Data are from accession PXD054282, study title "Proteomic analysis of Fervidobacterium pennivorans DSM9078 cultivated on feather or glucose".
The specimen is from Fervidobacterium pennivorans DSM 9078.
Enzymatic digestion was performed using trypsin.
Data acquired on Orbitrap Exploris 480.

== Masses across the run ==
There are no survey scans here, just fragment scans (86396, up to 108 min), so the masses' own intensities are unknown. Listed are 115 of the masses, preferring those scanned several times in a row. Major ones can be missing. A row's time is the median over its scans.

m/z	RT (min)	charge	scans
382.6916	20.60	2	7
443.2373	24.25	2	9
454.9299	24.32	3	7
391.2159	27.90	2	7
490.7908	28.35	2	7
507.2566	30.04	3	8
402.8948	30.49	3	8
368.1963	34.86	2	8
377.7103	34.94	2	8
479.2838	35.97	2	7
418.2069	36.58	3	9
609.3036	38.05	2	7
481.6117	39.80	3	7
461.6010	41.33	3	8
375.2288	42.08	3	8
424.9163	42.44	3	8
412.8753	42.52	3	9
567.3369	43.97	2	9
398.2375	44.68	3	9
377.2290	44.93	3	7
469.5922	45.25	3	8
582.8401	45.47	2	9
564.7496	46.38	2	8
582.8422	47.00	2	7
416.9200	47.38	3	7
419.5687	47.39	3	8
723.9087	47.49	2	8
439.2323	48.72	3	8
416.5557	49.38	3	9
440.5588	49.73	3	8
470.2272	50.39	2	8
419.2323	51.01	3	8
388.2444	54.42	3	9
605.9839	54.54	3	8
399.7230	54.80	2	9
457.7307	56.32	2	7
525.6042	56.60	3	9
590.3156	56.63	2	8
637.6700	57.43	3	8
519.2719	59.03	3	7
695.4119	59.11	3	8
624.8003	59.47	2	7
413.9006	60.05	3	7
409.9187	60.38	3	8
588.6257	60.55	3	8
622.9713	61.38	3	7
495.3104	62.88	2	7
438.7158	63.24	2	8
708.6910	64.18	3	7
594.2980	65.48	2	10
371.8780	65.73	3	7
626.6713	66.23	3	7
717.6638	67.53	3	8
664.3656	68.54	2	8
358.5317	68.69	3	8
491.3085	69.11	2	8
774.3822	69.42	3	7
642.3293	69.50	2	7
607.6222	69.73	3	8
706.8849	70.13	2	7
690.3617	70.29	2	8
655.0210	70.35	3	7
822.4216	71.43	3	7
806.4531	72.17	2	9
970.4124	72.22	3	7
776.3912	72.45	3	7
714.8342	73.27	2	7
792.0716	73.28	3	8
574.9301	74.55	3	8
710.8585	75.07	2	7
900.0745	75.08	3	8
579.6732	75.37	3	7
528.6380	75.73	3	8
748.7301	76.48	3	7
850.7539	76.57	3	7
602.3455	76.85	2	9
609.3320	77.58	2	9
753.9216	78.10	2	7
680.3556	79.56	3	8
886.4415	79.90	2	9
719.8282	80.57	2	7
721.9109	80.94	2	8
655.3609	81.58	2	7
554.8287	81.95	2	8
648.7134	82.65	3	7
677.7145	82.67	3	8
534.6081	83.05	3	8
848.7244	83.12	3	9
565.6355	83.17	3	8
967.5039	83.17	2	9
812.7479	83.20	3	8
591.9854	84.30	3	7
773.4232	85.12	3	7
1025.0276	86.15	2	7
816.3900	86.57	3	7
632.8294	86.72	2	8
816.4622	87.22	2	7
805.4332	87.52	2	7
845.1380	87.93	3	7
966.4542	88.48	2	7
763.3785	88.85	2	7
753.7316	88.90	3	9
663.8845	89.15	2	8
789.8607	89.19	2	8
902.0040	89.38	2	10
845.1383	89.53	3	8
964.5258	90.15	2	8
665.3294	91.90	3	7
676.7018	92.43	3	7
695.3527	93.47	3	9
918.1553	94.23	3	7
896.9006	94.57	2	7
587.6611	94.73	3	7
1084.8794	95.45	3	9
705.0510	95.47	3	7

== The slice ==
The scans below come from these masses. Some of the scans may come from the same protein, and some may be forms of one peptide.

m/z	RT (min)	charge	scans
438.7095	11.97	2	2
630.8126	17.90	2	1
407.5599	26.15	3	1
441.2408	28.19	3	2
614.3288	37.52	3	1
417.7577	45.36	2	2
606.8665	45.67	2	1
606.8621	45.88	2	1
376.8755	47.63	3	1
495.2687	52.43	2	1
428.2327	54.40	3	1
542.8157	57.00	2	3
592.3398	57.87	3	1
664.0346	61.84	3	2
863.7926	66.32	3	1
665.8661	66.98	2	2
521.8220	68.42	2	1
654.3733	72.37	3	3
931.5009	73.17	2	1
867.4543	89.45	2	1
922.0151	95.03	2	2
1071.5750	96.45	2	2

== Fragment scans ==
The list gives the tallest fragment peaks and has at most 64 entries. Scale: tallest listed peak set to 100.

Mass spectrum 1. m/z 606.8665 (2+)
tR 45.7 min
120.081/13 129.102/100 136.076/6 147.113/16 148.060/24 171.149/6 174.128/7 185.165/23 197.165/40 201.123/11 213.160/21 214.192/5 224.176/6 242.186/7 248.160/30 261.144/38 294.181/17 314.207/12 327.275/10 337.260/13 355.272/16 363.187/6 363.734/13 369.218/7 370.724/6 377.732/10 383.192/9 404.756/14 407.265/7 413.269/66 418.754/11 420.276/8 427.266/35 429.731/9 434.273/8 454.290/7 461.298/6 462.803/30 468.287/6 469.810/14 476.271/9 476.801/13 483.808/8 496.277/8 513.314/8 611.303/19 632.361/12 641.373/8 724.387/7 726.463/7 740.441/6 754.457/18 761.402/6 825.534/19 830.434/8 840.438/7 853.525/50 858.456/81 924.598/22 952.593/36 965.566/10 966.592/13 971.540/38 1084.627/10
Annotated peaks: y1 at 147.113, y2 at 248.160, y3 at 363.187, y4 at 476.271, y6 at 632.361, y7 at 761.402, y8 at 858.456, y8^2+ at 429.731, y9 at 971.540, y10 at 1084.627, b2 at 242.186, b3 at 355.272, b9 at 965.566, y1-18 at 129.102, y8-18 at 840.438, b2-18 at 224.176, b3-18 at 337.260, a2 at 214.192, a3 at 327.275, int PEGV at 383.192, int PEGVL at 496.277, int PEGVLD at 611.303
Peptide matches:
1. KILPEGVLDTK | 90%

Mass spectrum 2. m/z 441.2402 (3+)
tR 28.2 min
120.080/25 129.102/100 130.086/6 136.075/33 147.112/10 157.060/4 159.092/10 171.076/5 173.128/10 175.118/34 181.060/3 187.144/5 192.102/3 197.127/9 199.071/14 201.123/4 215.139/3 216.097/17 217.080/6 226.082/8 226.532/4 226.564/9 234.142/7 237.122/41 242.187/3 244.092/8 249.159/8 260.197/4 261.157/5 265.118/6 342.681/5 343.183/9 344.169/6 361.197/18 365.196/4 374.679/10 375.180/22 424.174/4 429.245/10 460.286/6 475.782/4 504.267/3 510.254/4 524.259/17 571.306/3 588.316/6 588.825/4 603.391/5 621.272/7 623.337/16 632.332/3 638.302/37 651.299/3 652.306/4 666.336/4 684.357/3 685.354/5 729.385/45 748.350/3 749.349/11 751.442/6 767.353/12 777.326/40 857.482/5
Annotated peaks: y1 at 175.118, y4 at 460.286, y6 at 632.332, y7 at 729.385, y7^2+ at 365.196, y8 at 857.482, y8^2+ at 429.245, b2 at 265.118, a2 at 237.122, immonium Y at 136.075
Peptide matches:
1. TYTVKPGDTLAR | 98%

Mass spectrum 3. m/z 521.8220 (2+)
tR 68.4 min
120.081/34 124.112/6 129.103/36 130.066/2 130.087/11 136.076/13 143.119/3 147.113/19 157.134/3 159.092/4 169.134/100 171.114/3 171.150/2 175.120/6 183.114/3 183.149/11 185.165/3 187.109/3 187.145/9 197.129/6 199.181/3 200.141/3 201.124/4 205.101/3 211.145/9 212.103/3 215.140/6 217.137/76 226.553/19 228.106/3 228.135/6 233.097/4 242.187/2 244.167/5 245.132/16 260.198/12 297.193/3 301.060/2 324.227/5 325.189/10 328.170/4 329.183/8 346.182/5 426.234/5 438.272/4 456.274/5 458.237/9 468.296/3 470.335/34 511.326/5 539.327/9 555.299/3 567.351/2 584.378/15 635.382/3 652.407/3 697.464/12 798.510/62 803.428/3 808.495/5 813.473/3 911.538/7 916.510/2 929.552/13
Annotated peaks: y1 at 147.113, y2 at 260.198, y4 at 470.335, y5 at 584.378, y6 at 697.464, y7 at 798.510, y8 at 929.552, b2 at 245.132, b3 at 346.182, y1-18 at 129.103, y1-17 at 130.087, y2-18 at 242.187, y5-17 at 567.351, y8-18 at 911.538, y8-18^2+ at 456.274, b3-18 at 328.170, b5-18 at 555.299, a2 at 217.137, int PI-28 at 183.149, int TL-28 at 187.145, int TL-18 at 197.129, int LN-28 at 200.141, int MT-28 at 205.101, int PI at 211.145, int NP at 212.103, int TL at 215.140, int LN at 228.135, int MT at 233.097, int PII at 324.227, int LNP at 325.189, int TLN at 329.183, int TLNP at 426.234, int LNPI at 438.272
Peptide matches:
1. LMTLNPIIK | 99%

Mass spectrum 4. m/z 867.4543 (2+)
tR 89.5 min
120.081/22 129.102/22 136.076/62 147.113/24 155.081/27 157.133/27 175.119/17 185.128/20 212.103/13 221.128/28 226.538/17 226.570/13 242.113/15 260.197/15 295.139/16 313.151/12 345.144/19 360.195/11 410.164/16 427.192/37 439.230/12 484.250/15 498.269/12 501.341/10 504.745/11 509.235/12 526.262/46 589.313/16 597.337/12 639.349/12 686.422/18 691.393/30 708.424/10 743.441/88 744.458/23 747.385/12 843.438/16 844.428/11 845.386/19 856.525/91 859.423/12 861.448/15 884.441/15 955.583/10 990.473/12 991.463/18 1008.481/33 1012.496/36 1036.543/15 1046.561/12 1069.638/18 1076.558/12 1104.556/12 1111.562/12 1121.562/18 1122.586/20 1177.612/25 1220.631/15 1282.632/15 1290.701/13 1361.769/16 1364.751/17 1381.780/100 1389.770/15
Annotated peaks: y2 at 345.144, b2 at 212.103, b4 at 439.230, b6 at 708.424, b10 at 1177.612, b10^2+ at 589.313, b11 at 1290.701, b12 at 1389.770, y8-18 at 1008.481, y10-18^2+ at 639.349, b6-17 at 691.393, a12 at 1361.769, immonium Y at 136.076
Peptide matches:
1. NPNLIRPGWEIVYY | 65%

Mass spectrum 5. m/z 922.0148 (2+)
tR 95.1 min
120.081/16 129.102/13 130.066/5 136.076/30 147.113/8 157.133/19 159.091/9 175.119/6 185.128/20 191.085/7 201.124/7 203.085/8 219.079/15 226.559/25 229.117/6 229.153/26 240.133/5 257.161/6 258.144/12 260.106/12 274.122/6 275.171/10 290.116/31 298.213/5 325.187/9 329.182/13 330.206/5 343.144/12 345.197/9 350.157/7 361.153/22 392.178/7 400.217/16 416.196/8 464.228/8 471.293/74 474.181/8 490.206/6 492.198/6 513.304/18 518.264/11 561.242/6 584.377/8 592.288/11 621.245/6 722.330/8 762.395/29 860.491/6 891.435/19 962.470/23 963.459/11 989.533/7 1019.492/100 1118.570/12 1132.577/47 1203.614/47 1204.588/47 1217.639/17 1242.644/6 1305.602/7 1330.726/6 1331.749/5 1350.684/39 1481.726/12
Annotated peaks: y1 at 147.113, y2 at 275.171, y4 at 471.293, y5 at 584.377, y7 at 860.491, y8 at 989.533, y9 at 1118.570, y10 at 1217.639, y11 at 1330.726, b2 at 185.128, b3 at 298.213, b6 at 513.304, y1-18 at 129.102, y2-18 at 257.161, y2-17 at 258.144, a2 at 157.133, int PVQ at 325.187, int ISGA at 329.182, immonium F at 120.081
Peptide matches:
1. AIISGAIVEEFEIPVQK | 99%

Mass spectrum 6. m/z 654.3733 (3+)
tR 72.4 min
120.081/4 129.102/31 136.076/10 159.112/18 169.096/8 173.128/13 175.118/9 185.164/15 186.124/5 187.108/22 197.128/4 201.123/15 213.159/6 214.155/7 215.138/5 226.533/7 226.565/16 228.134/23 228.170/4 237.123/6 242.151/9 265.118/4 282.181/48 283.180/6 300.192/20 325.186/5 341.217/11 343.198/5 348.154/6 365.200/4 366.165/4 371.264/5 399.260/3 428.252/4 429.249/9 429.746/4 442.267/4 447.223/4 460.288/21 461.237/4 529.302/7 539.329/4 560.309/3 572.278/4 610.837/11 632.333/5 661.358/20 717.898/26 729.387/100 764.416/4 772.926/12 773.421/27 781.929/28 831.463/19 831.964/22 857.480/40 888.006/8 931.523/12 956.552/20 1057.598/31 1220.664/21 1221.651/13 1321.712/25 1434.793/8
Relative to scan 2, this peptide measures about 639.40 Da heavier. The peaks in common include that scan's y1, y4, y6, y7, y7^2+, y8 and y8^2+.
Annotated peaks: y1 at 175.118, y4 at 460.288, y6 at 632.333, y7 at 729.387, y7^2+ at 365.200, y8 at 857.480, y8^2+ at 429.249, y9 at 956.552, y10 at 1057.598, y10^2+ at 529.302, y11 at 1220.664, y11^2+ at 610.837, y12 at 1321.712, y12^2+ at 661.358, y13 at 1434.793, y13^2+ at 717.898, y14^2+ at 781.929, y15^2+ at 831.463, y16^2+ at 888.006, y17^2+ at 931.523, b2 at 187.108, b3 at 300.192, b4 at 399.260, y14-18^2+ at 772.926, y14-17^2+ at 773.421, b2-18 at 169.096, b3-18 at 282.181, a2 at 159.112, a4 at 371.264, int SL-28 at 173.128, int LV-28 at 185.164, int LT-18 at 197.128, int SL at 201.123, int LV at 213.159, int QL-28 at 214.155, int LT at 215.138, int VQ at 228.134, int VK at 228.170, int TY-28 at 237.123, int QL at 242.151, int TY at 265.118, int QLT-18 at 325.186, int LVQ at 341.217, int QLT at 343.198, int TYT-18 at 348.154, int TYT at 366.165, int SLVQ at 428.252, int VQLT at 442.267, immonium Y at 136.076, y15^2+ 13C at 831.964
Peptide matches:
1. VSLVQLTYTVKPGDTLAR | 99%

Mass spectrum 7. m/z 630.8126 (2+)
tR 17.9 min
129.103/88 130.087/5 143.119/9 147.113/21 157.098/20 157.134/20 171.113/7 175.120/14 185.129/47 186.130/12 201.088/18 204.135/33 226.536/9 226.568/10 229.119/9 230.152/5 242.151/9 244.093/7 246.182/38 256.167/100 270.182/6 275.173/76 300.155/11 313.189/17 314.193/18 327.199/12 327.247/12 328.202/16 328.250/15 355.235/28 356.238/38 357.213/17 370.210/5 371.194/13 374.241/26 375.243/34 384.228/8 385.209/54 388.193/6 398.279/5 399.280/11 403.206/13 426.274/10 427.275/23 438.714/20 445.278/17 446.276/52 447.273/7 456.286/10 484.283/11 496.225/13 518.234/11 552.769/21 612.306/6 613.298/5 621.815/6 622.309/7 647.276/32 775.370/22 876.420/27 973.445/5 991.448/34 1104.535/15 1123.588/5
Annotated peaks: y1 at 175.120, y3 at 403.206, y4 at 518.234, y5 at 647.276, y6 at 775.370, y6^2+ at 388.193, y7 at 876.420, y7^2+ at 438.714, y8 at 991.448, y8^2+ at 496.225, y9 at 1104.535, y9^2+ at 552.769, b2 at 157.098, b3 at 270.182, b4 at 385.209, y8-18 at 973.445, a2 at 129.103, a4 at 357.213, precursor-18^2+ at 621.815
Peptide matches:
1. GVLDTKEDNNR | 99%

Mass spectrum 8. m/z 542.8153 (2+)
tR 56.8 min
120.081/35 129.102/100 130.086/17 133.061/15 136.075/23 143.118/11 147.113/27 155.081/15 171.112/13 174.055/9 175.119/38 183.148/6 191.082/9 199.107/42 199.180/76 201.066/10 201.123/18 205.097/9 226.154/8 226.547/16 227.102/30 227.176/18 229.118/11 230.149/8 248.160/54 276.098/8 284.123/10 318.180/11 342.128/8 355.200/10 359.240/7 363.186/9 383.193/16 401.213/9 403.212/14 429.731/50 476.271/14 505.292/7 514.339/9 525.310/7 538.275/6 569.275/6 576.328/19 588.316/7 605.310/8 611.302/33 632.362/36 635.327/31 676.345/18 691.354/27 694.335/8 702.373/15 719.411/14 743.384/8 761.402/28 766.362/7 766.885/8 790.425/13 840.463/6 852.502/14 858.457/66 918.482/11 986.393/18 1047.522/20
Compared with scan 1, the neutral mass is about 128.10 Da lighter. Shared peaks include scan 1's y1, y2, y3, y4, y6, y7, y8 and y8^2+. Shifted by that mass: scan 1's b3 to 227.176 (b2 here).
Annotated peaks: y1 at 147.113, y2 at 248.160, y3 at 363.186, y4 at 476.271, y6 at 632.362, y7 at 761.402, y8 at 858.457, y8^2+ at 429.731, b2 at 227.176, y1-18 at 129.102, y1-17 at 130.086, y2-18 at 230.149, a2 at 199.180, int PEG at 284.123, int PEGV at 383.193, int PEGVLD at 611.302
Peptide matches:
1. ILPEGVLDTK | 99%
Probably co-isolated: RVVVIGGGNVAMDIAR, 3+, precursor 542.97. Ions: y1 at 175.119, y3 at 359.240, y5 at 605.310, y6 at 676.345, b9 at 852.502

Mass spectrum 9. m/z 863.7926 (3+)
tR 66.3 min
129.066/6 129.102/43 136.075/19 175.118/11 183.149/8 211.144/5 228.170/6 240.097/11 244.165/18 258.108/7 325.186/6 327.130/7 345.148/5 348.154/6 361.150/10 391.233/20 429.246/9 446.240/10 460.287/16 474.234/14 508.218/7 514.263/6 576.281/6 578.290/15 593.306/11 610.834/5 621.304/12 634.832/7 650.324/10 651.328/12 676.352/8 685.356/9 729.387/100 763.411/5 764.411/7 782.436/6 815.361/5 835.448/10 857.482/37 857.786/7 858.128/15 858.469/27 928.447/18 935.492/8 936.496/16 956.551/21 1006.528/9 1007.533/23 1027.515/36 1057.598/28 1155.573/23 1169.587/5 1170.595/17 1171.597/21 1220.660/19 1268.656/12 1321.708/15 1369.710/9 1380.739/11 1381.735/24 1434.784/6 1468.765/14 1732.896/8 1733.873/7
Compared with scan 6, this peptide measures about 628.26 Da heavier. Recurring here: that scan's y8, y8^2+, y9, y10, y11, y11^2+, y12 and y13. Moved by the same mass: scan 6's b2 to 815.361 (b7 here), b3 to 928.447 (b8 here), b4 to 1027.515 (b9 here).
Annotated peaks: y1 at 175.118, y4 at 460.287, y7 at 729.387, y8 at 857.482, y8^2+ at 429.246, y9 at 956.551, y10 at 1057.598, y11 at 1220.660, y11^2+ at 610.834, y12 at 1321.708, y13 at 1434.784, y21^3+ at 782.436, b7 at 815.361, b8 at 928.447, b9 at 1027.515, b9^2+ at 514.263, b10 at 1155.573, b10^2+ at 578.290, b11 at 1268.656, b11^2+ at 634.832, b12 at 1369.710, b12^2+ at 685.356, b15 at 1732.896, b12-18^2+ at 676.352, precursor-18^3+ at 857.786, int VK at 228.170, immonium Y at 136.075, precursor-18^3+ 13C at 858.128, precursor-18^3+ 13C2 at 858.469
Peptide matches:
1. EDNNRVSLVQLTYTVKPGDTLAR | 99%
Probably co-isolated: EQSPLYATAIGTGPYR, 2+, precursor 862.44. Ions: b2 at 258.108, y5 at 593.306, y6 at 650.324, y7 at 763.411, y9 at 935.492, y10 at 1006.528, y11 at 1169.587

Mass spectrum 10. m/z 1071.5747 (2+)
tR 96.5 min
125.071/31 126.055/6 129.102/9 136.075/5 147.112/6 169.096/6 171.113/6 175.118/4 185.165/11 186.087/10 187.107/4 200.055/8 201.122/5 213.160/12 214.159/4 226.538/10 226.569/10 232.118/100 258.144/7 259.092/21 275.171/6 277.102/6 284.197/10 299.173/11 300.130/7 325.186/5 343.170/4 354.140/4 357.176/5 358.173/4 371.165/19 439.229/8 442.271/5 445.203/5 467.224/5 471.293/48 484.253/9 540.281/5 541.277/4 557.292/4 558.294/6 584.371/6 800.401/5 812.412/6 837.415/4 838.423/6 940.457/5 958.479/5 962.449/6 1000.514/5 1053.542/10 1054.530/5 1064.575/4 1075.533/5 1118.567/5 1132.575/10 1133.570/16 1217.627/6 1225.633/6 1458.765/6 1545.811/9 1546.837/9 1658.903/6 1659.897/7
Compared with scan 5, the neutral mass is about 299.12 Da heavier. The peaks in common include that scan's y1, y2, y4, y5, y9 and y10. Shifted by that mass: scan 5's b2 to 484.253 (b5 here), b6 to 812.412 (b9 here).
Annotated peaks: y1 at 147.112, y2 at 275.171, y4 at 471.293, y5 at 584.371, y9 at 1118.567, y10 at 1217.627, y13 at 1458.765, y14 at 1545.811, y15 at 1658.903, b2 at 186.087, b3 at 300.130, b4 at 371.165, b5 at 484.253, b9 at 812.412, y1-18 at 129.102, y2-17 at 258.144, b4-17 at 354.140, b5-17 at 467.224, a4 at 343.170, int AIV at 284.197, int NAI at 299.173, int PVQ at 325.186, y15 13C at 1659.897
Peptide matches:
1. GQNAIISGAIVEEFEIPVQK | 99%

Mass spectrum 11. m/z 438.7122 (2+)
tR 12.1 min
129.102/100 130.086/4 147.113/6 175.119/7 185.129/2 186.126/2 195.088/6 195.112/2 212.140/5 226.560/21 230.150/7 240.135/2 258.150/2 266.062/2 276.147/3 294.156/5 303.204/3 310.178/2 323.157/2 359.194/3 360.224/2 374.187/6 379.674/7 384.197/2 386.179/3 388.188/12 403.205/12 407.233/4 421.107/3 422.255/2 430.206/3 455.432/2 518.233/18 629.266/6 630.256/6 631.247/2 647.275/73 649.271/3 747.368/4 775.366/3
Compared with scan 7, this peptide measures about 384.20 Da lighter. The peaks in common include that scan's y1, y3, y4, y5, y6 and y6^2+.
Annotated peaks: y1 at 175.119, y3 at 403.205, y4 at 518.233, y5 at 647.275, y6 at 775.366, y6^2+ at 388.188, b2 at 230.150, b3 at 359.194, y3-17 at 386.179, y5-18 at 629.266, y6-17^2+ at 379.674, b2-18 at 212.140
Peptide matches:
1. TKEDNNR | 99%

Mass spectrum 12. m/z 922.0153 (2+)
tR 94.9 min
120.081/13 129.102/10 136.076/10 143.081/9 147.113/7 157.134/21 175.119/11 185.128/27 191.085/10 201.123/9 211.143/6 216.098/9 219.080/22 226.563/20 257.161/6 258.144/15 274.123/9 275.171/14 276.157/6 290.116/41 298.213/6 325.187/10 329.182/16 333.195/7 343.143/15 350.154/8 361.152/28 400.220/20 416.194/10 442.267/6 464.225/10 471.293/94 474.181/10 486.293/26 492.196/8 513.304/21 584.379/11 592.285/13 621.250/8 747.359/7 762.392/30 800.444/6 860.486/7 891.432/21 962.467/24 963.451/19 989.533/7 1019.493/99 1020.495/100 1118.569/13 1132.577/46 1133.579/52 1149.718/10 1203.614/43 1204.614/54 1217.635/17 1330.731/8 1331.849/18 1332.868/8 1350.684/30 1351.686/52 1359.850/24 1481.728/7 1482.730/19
The same precursor as scan 5 and at about the same time. The peaks in common include scan 5's y2, y4, y5, y7, y8, y9, y10 and y11.
Annotated peaks: y1 at 147.113, y2 at 275.171, y4 at 471.293, y5 at 584.379, y7 at 860.486, y8 at 989.533, y9 at 1118.569, y10 at 1217.635, y11 at 1330.731, b2 at 185.128, b3 at 298.213, b5 at 442.267, b6 at 513.304, y1-18 at 129.102, y2-18 at 257.161, y2-17 at 258.144, a2 at 157.134, int SGA at 216.098, int PVQ at 325.187, int ISGA at 329.182, immonium F at 120.081
Peptide matches:
1. AIISGAIVEEFEIPVQK | 99%

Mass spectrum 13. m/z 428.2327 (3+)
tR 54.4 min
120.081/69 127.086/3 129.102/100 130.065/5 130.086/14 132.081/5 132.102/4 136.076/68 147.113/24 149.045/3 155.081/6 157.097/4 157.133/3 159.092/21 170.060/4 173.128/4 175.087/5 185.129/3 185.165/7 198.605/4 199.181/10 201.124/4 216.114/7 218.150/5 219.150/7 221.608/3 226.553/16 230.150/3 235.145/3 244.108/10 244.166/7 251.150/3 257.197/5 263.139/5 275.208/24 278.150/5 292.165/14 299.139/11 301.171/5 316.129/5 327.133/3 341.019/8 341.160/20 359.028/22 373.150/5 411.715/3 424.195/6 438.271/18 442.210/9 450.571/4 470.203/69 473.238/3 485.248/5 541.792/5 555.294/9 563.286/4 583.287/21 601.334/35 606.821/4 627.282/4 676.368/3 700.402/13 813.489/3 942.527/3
Annotated peaks: y1 at 147.113, y2 at 275.208, y3 at 438.271, y4 at 601.334, y4^2+ at 301.171, y5 at 700.402, y6 at 813.489, y7 at 942.527, b2 at 155.081, b3 at 341.160, b4 at 470.203, b5 at 583.287, y1-18 at 129.102, y1-17 at 130.086, y2-18 at 257.197, a2 at 127.086, a4 at 442.210, a5 at 555.294, int GW-28 at 216.114, int VY-28 at 235.145, int GW at 244.108, int VY at 263.139, int YK at 292.165, int YY-28 at 299.139, int WE at 316.129, int YY at 327.133, int GWE at 373.150, immonium Y at 136.076, immonium W at 159.092
Peptide matches:
1. PGWEIVYYKK | 99%

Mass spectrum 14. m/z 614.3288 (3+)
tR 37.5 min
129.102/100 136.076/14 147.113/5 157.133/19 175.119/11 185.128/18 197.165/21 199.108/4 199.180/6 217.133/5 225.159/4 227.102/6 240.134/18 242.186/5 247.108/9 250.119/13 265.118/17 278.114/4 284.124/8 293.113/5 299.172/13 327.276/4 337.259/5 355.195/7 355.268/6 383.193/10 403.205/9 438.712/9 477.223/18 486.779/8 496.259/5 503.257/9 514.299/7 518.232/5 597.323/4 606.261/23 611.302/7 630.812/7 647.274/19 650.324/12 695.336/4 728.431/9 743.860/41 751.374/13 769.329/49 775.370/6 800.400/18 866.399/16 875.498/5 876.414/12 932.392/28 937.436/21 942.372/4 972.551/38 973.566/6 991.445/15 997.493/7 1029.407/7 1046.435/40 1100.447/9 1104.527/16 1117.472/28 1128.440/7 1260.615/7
Compared with scan 7, this peptide measures about 580.35 Da heavier. Shared peaks include that scan's y3, y4, y5, y6, y7, y7^2+, y8 and y9.
Annotated peaks: y1 at 175.119, y3 at 403.205, y4 at 518.232, y5 at 647.274, y6 at 775.370, y7 at 876.414, y7^2+ at 438.712, y8 at 991.445, y9 at 1104.527, y11 at 1260.615, y11^2+ at 630.812, y12^2+ at 695.336, y13^2+ at 743.860, y14^2+ at 800.400, b2 at 242.186, b3 at 355.268, b2-17 at 225.159, b3-18 at 337.259, a3 at 327.276, int PEG at 284.124, int PEGV at 383.193, int PEGVLD at 611.302
Peptide matches:
1. KILPEGVLDTKEDNNR | 99%

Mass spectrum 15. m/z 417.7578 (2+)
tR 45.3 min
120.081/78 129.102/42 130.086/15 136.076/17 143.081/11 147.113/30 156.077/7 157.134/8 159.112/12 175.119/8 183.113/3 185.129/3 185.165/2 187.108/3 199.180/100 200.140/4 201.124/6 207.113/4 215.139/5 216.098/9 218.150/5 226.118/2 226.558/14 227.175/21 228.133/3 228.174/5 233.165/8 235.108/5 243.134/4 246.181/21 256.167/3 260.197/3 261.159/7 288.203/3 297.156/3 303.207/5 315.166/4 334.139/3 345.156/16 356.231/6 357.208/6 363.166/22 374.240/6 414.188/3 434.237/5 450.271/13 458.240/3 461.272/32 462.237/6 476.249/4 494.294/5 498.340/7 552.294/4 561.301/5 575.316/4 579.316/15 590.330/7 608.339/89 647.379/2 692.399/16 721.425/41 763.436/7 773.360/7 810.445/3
Annotated peaks: y1 at 147.113, y2 at 246.181, y5 at 608.339, y6 at 721.425, b2 at 227.175, b3 at 374.240, b4 at 461.272, y1-18 at 129.102, y1-17 at 130.086, y5-18 at 590.330, b3-18 at 356.231, a2 at 199.180, int QV-28 at 200.140, int FS-28 at 207.113, int SQ at 216.098, int QV at 228.133, int LF-28 at 233.165, int FS at 235.108, int LF at 261.159, int SQV-18 at 297.156, int SQV at 315.166, int FSQ-18 at 345.156, int FSQ at 363.166, int FSQV at 462.237, int LFSQ at 476.249, immonium F at 120.081
Peptide matches:
1. ILFSQVK | 99%

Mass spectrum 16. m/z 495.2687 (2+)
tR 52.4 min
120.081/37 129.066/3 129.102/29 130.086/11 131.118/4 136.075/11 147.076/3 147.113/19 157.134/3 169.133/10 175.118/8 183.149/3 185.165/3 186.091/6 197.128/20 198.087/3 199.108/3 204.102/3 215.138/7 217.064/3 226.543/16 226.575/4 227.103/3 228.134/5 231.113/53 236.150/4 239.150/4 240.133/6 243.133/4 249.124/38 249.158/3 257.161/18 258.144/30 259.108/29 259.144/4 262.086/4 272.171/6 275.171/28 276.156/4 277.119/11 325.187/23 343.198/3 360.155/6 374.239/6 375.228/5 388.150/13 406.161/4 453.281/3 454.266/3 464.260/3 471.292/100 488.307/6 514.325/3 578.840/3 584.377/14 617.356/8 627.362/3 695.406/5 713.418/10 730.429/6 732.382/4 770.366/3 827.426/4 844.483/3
Against scan 5, the neutral mass is about 853.49 Da lighter. Shared peaks include scan 5's y1, y2, y4 and y5.
Annotated peaks: y1 at 147.113, y2 at 275.171, y3 at 374.239, y4 at 471.292, y4^2+ at 236.150, y5 at 584.377, y6 at 713.418, b2 at 277.119, b3 at 406.161, y1-18 at 129.102, y1-17 at 130.086, y2-18 at 257.161, y2-17 at 258.144, y4-18 at 453.281, y4-17 at 454.266, y6-18 at 695.406, b2-18 at 259.108, b3-18 at 388.150, a2 at 249.124, int PV-28 at 169.133, int PV at 197.128, int EI-28 at 215.138, int VQ at 228.134, int EI at 243.133, int PVQ at 325.187, immonium F at 120.081
Peptide matches:
1. EFEIPVQK | 99%

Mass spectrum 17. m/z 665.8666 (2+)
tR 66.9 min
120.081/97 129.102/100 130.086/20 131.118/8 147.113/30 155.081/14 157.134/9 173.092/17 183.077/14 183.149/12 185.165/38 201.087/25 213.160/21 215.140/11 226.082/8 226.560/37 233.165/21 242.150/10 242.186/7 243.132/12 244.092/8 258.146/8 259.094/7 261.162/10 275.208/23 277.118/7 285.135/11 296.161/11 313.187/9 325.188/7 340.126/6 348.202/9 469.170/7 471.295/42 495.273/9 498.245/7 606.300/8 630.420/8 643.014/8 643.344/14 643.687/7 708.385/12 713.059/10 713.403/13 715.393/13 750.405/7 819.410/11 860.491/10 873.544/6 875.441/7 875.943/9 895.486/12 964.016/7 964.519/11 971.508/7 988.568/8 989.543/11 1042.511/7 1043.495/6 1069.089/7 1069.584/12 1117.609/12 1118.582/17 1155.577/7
Against scan 5, this peptide measures about 512.30 Da lighter. The peaks in common include that scan's y1, y4, y7, y8 and y9.
Annotated peaks: y1 at 147.113, y4 at 471.295, y7 at 860.491, y8 at 989.543, y8^2+ at 495.273, y9 at 1118.582, b2 at 213.160, y1-18 at 129.102, y1-17 at 130.086, y2-17 at 258.146, a2 at 185.165, int PVQ at 325.188, immonium F at 120.081
Peptide matches:
1. IVEEFEIPVQK | 99%

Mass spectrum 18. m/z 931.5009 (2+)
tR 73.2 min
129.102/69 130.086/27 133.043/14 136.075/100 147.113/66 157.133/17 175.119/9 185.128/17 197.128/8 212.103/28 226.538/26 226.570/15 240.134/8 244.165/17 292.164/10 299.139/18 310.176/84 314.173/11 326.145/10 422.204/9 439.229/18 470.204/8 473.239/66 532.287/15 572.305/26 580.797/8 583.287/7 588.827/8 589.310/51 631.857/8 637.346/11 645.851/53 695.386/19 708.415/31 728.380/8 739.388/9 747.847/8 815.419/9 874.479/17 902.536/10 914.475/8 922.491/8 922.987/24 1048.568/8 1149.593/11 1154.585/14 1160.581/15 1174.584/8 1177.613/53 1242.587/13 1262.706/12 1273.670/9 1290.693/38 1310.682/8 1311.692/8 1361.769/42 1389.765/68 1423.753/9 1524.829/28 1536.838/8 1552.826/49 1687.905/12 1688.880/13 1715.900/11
Annotated peaks: y1 at 147.113, y2 at 310.176, y3 at 473.239, y4 at 572.305, y9 at 1154.585, y10 at 1310.682, y14^2+ at 874.479, b2 at 212.103, b3 at 326.145, b4 at 439.229, b6 at 708.415, b9 at 1048.568, b10 at 1177.613, b10^2+ at 589.310, b11 at 1290.693, b11^2+ at 645.851, b12 at 1389.765, b12^2+ at 695.386, b13 at 1552.826, b14 at 1715.900, y1-18 at 129.102, y1-17 at 130.086, y2-18 at 292.164, b4-17 at 422.204, b10-17 at 1160.581, b10-17^2+ at 580.797, b11-17 at 1273.670, a11 at 1262.706, a12 at 1361.769, a13 at 1524.829, precursor-18^2+ at 922.491, precursor-17^2+ at 922.987, int PGWE at 470.204, int PGWEI at 583.287, immonium Y at 136.075, y10 13C at 1311.692
Peptide matches:
1. NPNLIRPGWEIVYYK | 99%

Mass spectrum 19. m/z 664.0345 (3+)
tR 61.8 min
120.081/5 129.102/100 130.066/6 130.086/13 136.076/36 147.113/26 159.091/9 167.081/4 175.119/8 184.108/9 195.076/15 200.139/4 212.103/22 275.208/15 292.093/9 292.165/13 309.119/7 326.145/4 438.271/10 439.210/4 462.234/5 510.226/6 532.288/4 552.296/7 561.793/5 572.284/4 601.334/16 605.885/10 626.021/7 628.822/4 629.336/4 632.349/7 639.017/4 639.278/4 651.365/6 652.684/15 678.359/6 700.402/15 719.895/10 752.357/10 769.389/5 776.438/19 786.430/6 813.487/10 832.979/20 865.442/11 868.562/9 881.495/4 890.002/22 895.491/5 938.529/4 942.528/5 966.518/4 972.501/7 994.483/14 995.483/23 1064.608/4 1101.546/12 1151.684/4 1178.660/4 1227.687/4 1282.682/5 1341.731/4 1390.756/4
Relative to scan 18, this peptide measures about 128.09 Da heavier. Shared peaks include that scan's b2, b3 and y1. Moved by the same mass, divided by the ion's charge: that scan's y2 to 438.271 (y3 here), y3 to 601.334 (y4 here), y4 to 700.402 (y5 here), y9 to 1282.682 (y10 here), y14^2+ to 938.529 (y15^2+ here).
Annotated peaks: y1 at 147.113, y2 at 275.208, y3 at 438.271, y4 at 601.334, y5 at 700.402, y6 at 813.487, y7 at 942.528, y10 at 1282.682, y11^2+ at 719.895, y12^2+ at 776.438, y13^2+ at 832.979, y14^2+ at 890.002, y15^2+ at 938.529, y15^3+ at 626.021, b2 at 212.103, b3 at 326.145, y1-18 at 129.102, y1-17 at 130.086, y14-17^2+ at 881.495, b2-17 at 195.076, b3-17 at 309.119, a2 at 184.108, int YK at 292.165, immonium Y at 136.076, immonium W at 159.091
Peptide matches:
1. NPNLIRPGWEIVYYKK | 99%

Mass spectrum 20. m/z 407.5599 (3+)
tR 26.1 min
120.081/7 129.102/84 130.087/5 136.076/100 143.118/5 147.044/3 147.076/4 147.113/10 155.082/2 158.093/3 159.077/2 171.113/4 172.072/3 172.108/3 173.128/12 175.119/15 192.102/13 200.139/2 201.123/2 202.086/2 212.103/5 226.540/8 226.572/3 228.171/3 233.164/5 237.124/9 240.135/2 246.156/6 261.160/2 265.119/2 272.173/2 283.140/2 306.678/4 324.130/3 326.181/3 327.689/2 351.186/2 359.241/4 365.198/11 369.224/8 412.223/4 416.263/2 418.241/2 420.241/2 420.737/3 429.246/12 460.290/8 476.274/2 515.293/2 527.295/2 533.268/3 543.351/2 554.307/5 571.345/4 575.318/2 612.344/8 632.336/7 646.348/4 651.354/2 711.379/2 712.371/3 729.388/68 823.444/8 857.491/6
Relative to scan 2, the neutral mass is about 101.04 Da lighter. The peaks in common include scan 2's y1, y4, y6, y7, y7^2+, y8 and y8^2+.
Annotated peaks: y1 at 175.119, y2 at 246.156, y3 at 359.241, y4 at 460.290, y5 at 575.318, y6 at 632.336, y7 at 729.388, y7^2+ at 365.198, y8 at 857.491, y8^2+ at 429.246, b2 at 265.119, b6 at 646.348, y1-17 at 158.093, y7-18 at 711.379, y7-17 at 712.371, y8-18^2+ at 420.241, y8-17^2+ at 420.737, a2 at 237.124, int PG at 155.082, int TV-28 at 173.128, int TV at 201.123, int VK at 228.171, immonium Y at 136.076
Peptide matches:
1. YTVKPGDTLAR | 99%

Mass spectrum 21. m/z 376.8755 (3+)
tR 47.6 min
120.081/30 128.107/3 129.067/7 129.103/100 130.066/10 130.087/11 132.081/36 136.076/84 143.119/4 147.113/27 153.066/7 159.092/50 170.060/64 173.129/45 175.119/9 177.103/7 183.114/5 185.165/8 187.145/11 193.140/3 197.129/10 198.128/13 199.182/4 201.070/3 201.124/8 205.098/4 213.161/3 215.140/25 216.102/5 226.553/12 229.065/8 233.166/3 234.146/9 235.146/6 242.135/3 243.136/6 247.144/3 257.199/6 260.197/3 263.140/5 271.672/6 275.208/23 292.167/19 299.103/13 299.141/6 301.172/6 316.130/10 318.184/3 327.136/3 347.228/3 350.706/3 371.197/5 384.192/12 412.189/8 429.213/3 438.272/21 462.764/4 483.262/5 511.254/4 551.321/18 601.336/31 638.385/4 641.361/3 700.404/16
Against scan 13, the neutral mass is about 154.07 Da lighter. Shared peaks include that scan's y1, y2, y3, y4, y4^2+ and y5. Moved by the same mass: scan 13's b4 to 316.130 (b2 here), b5 to 429.213 (b3 here).
Annotated peaks: y1 at 147.113, y2 at 275.208, y3 at 438.272, y4 at 601.336, y4^2+ at 301.172, y5 at 700.404, y5^2+ at 350.706, b2 at 316.130, b3 at 429.213, y1-18 at 129.103, y1-17 at 130.087, y2-18 at 257.199, y7-18^2+ at 462.764, precursor-17^3+ at 371.197, immonium Y at 136.076, immonium W at 159.092
Peptide matches:
1. WEIVYYKK | 99%

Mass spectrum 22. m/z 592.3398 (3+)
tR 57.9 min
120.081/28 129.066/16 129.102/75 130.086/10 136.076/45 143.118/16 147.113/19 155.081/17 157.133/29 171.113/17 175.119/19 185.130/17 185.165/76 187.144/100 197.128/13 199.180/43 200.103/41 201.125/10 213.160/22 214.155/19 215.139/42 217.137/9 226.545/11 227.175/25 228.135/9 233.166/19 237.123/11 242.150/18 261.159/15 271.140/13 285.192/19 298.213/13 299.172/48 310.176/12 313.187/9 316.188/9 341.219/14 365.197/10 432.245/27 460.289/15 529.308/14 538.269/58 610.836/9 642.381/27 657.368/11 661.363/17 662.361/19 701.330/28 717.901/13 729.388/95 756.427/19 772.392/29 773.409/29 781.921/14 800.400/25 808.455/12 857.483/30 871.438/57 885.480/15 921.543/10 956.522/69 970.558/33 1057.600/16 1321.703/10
Compared with scan 6, this peptide measures about 186.10 Da lighter. The peaks in common include scan 6's y8, y10, y10^2+, y11^2+, y12, y12^2+, y13^2+ and y14^2+. Shifted by that mass: that scan's b4 to 213.160 (b2 here).
Annotated peaks: y1 at 175.119, y4 at 460.289, y7 at 729.388, y7^2+ at 365.197, y8 at 857.483, y10 at 1057.600, y10^2+ at 529.308, y11^2+ at 610.836, y12 at 1321.703, y12^2+ at 661.363, y13^2+ at 717.901, y14^2+ at 781.921, b2 at 213.160, b3 at 341.219, y14-17^2+ at 773.409, b14-18^2+ at 756.427, a2 at 185.165, immonium Y at 136.076
Peptide matches:
1. LVQLTYTVKPGDTLAR | 99%

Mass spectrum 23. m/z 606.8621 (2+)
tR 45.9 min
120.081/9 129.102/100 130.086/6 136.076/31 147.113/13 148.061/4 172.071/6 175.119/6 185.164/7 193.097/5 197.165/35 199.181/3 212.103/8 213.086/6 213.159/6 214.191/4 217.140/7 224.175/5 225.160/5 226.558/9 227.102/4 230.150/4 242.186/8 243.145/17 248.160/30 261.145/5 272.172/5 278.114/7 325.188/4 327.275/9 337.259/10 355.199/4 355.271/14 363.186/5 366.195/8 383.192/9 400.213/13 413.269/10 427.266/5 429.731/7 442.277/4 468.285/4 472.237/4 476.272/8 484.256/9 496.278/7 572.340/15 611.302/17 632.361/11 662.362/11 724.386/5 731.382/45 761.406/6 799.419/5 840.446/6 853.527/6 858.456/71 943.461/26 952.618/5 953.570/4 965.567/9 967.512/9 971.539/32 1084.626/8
The same precursor as scan 1 and at about the same time. Shared peaks include scan 1's y3, y4, y6, y7, y8, y8^2+, y9 and y10.
Annotated peaks: y1 at 147.113, y2 at 248.160, y3 at 363.186, y4 at 476.272, y6 at 632.361, y7 at 761.406, y8 at 858.456, y8^2+ at 429.731, y9 at 971.539, y10 at 1084.626, b2 at 242.186, b3 at 355.271, b9 at 965.567, y1-18 at 129.102, y1-17 at 130.086, y2-18 at 230.150, y8-18 at 840.446, b2-18 at 224.175, b2-17 at 225.160, b3-18 at 337.259, a2 at 214.191, a3 at 327.275, int PEGV at 383.192, int PEGVL at 496.278, int PEGVLD at 611.302
Peptide matches:
1. KILPEGVLDTK | 99%

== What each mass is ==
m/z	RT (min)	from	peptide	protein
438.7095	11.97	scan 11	TKEDNNR	5'-nucleotidase/2',3'-cyclic phosphodiesterase-like hydrolase (H9UC67)
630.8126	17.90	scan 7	GVLDTKEDNNR	5'-nucleotidase/2',3'-cyclic phosphodiesterase-like hydrolase (H9UC67)
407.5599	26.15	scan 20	YTVKPGDTLAR	5'-nucleotidase/2',3'-cyclic phosphodiesterase-like hydrolase (H9UC67)
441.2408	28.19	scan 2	TYTVKPGDTLAR	5'-nucleotidase/2',3'-cyclic phosphodiesterase-like hydrolase (H9UC67)
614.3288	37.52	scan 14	KILPEGVLDTKEDNNR	5'-nucleotidase/2',3'-cyclic phosphodiesterase-like hydrolase (H9UC67)
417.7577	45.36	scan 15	ILFSQVK	5'-nucleotidase/2',3'-cyclic phosphodiesterase-like hydrolase (H9UC67)
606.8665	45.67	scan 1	KILPEGVLDTK	5'-nucleotidase/2',3'-cyclic phosphodiesterase-like hydrolase (H9UC67)
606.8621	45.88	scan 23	KILPEGVLDTK	5'-nucleotidase/2',3'-cyclic phosphodiesterase-like hydrolase (H9UC67)
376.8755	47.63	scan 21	WEIVYYKK	5'-nucleotidase/2',3'-cyclic phosphodiesterase-like hydrolase (H9UC67)
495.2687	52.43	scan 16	EFEIPVQK	5'-nucleotidase/2',3'-cyclic phosphodiesterase-like hydrolase (H9UC67)
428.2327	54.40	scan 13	PGWEIVYYKK	5'-nucleotidase/2',3'-cyclic phosphodiesterase-like hydrolase (H9UC67)
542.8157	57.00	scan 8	ILPEGVLDTK	5'-nucleotidase/2',3'-cyclic phosphodiesterase-like hydrolase (H9UC67)
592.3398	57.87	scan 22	LVQLTYTVKPGDTLAR	5'-nucleotidase/2',3'-cyclic phosphodiesterase-like hydrolase (H9UC67)
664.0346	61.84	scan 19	NPNLIRPGWEIVYYKK	5'-nucleotidase/2',3'-cyclic phosphodiesterase-like hydrolase (H9UC67)
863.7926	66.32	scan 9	EDNNRVSLVQLTYTVKPGDTLAR	5'-nucleotidase/2',3'-cyclic phosphodiesterase-like hydrolase (H9UC67)
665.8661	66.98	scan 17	IVEEFEIPVQK	5'-nucleotidase/2',3'-cyclic phosphodiesterase-like hydrolase (H9UC67)
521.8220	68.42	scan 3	LMTLNPIIK	5'-nucleotidase/2',3'-cyclic phosphodiesterase-like hydrolase (H9UC67)
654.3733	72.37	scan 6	VSLVQLTYTVKPGDTLAR	5'-nucleotidase/2',3'-cyclic phosphodiesterase-like hydrolase (H9UC67)
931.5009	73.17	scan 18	NPNLIRPGWEIVYYK	5'-nucleotidase/2',3'-cyclic phosphodiesterase-like hydrolase (H9UC67)
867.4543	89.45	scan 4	NPNLIRPGWEIVYY (uncertain)	5'-nucleotidase/2',3'-cyclic phosphodiesterase-like hydrolase (H9UC67), if the peptide is right
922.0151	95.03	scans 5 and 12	AIISGAIVEEFEIPVQK	5'-nucleotidase/2',3'-cyclic phosphodiesterase-like hydrolase (H9UC67)
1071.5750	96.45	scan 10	GQNAIISGAIVEEFEIPVQK	5'-nucleotidase/2',3'-cyclic phosphodiesterase-like hydrolase (H9UC67)

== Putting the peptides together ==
- Scans 1, 2, 3, 5, 6, 7, 8, 9, 10, 11, 12, 13, 14, 15, 16, 17, 18, 19, 20, 21, 22 and 23: 20 peptides of 5'-nucleotidase/2',3'-cyclic phosphodiesterase-like hydrolase (Ferpe_1001, H9UC67). These scans cover residues 479-539 and 560-584 of its 599 residues. Scan 4 may belong here too.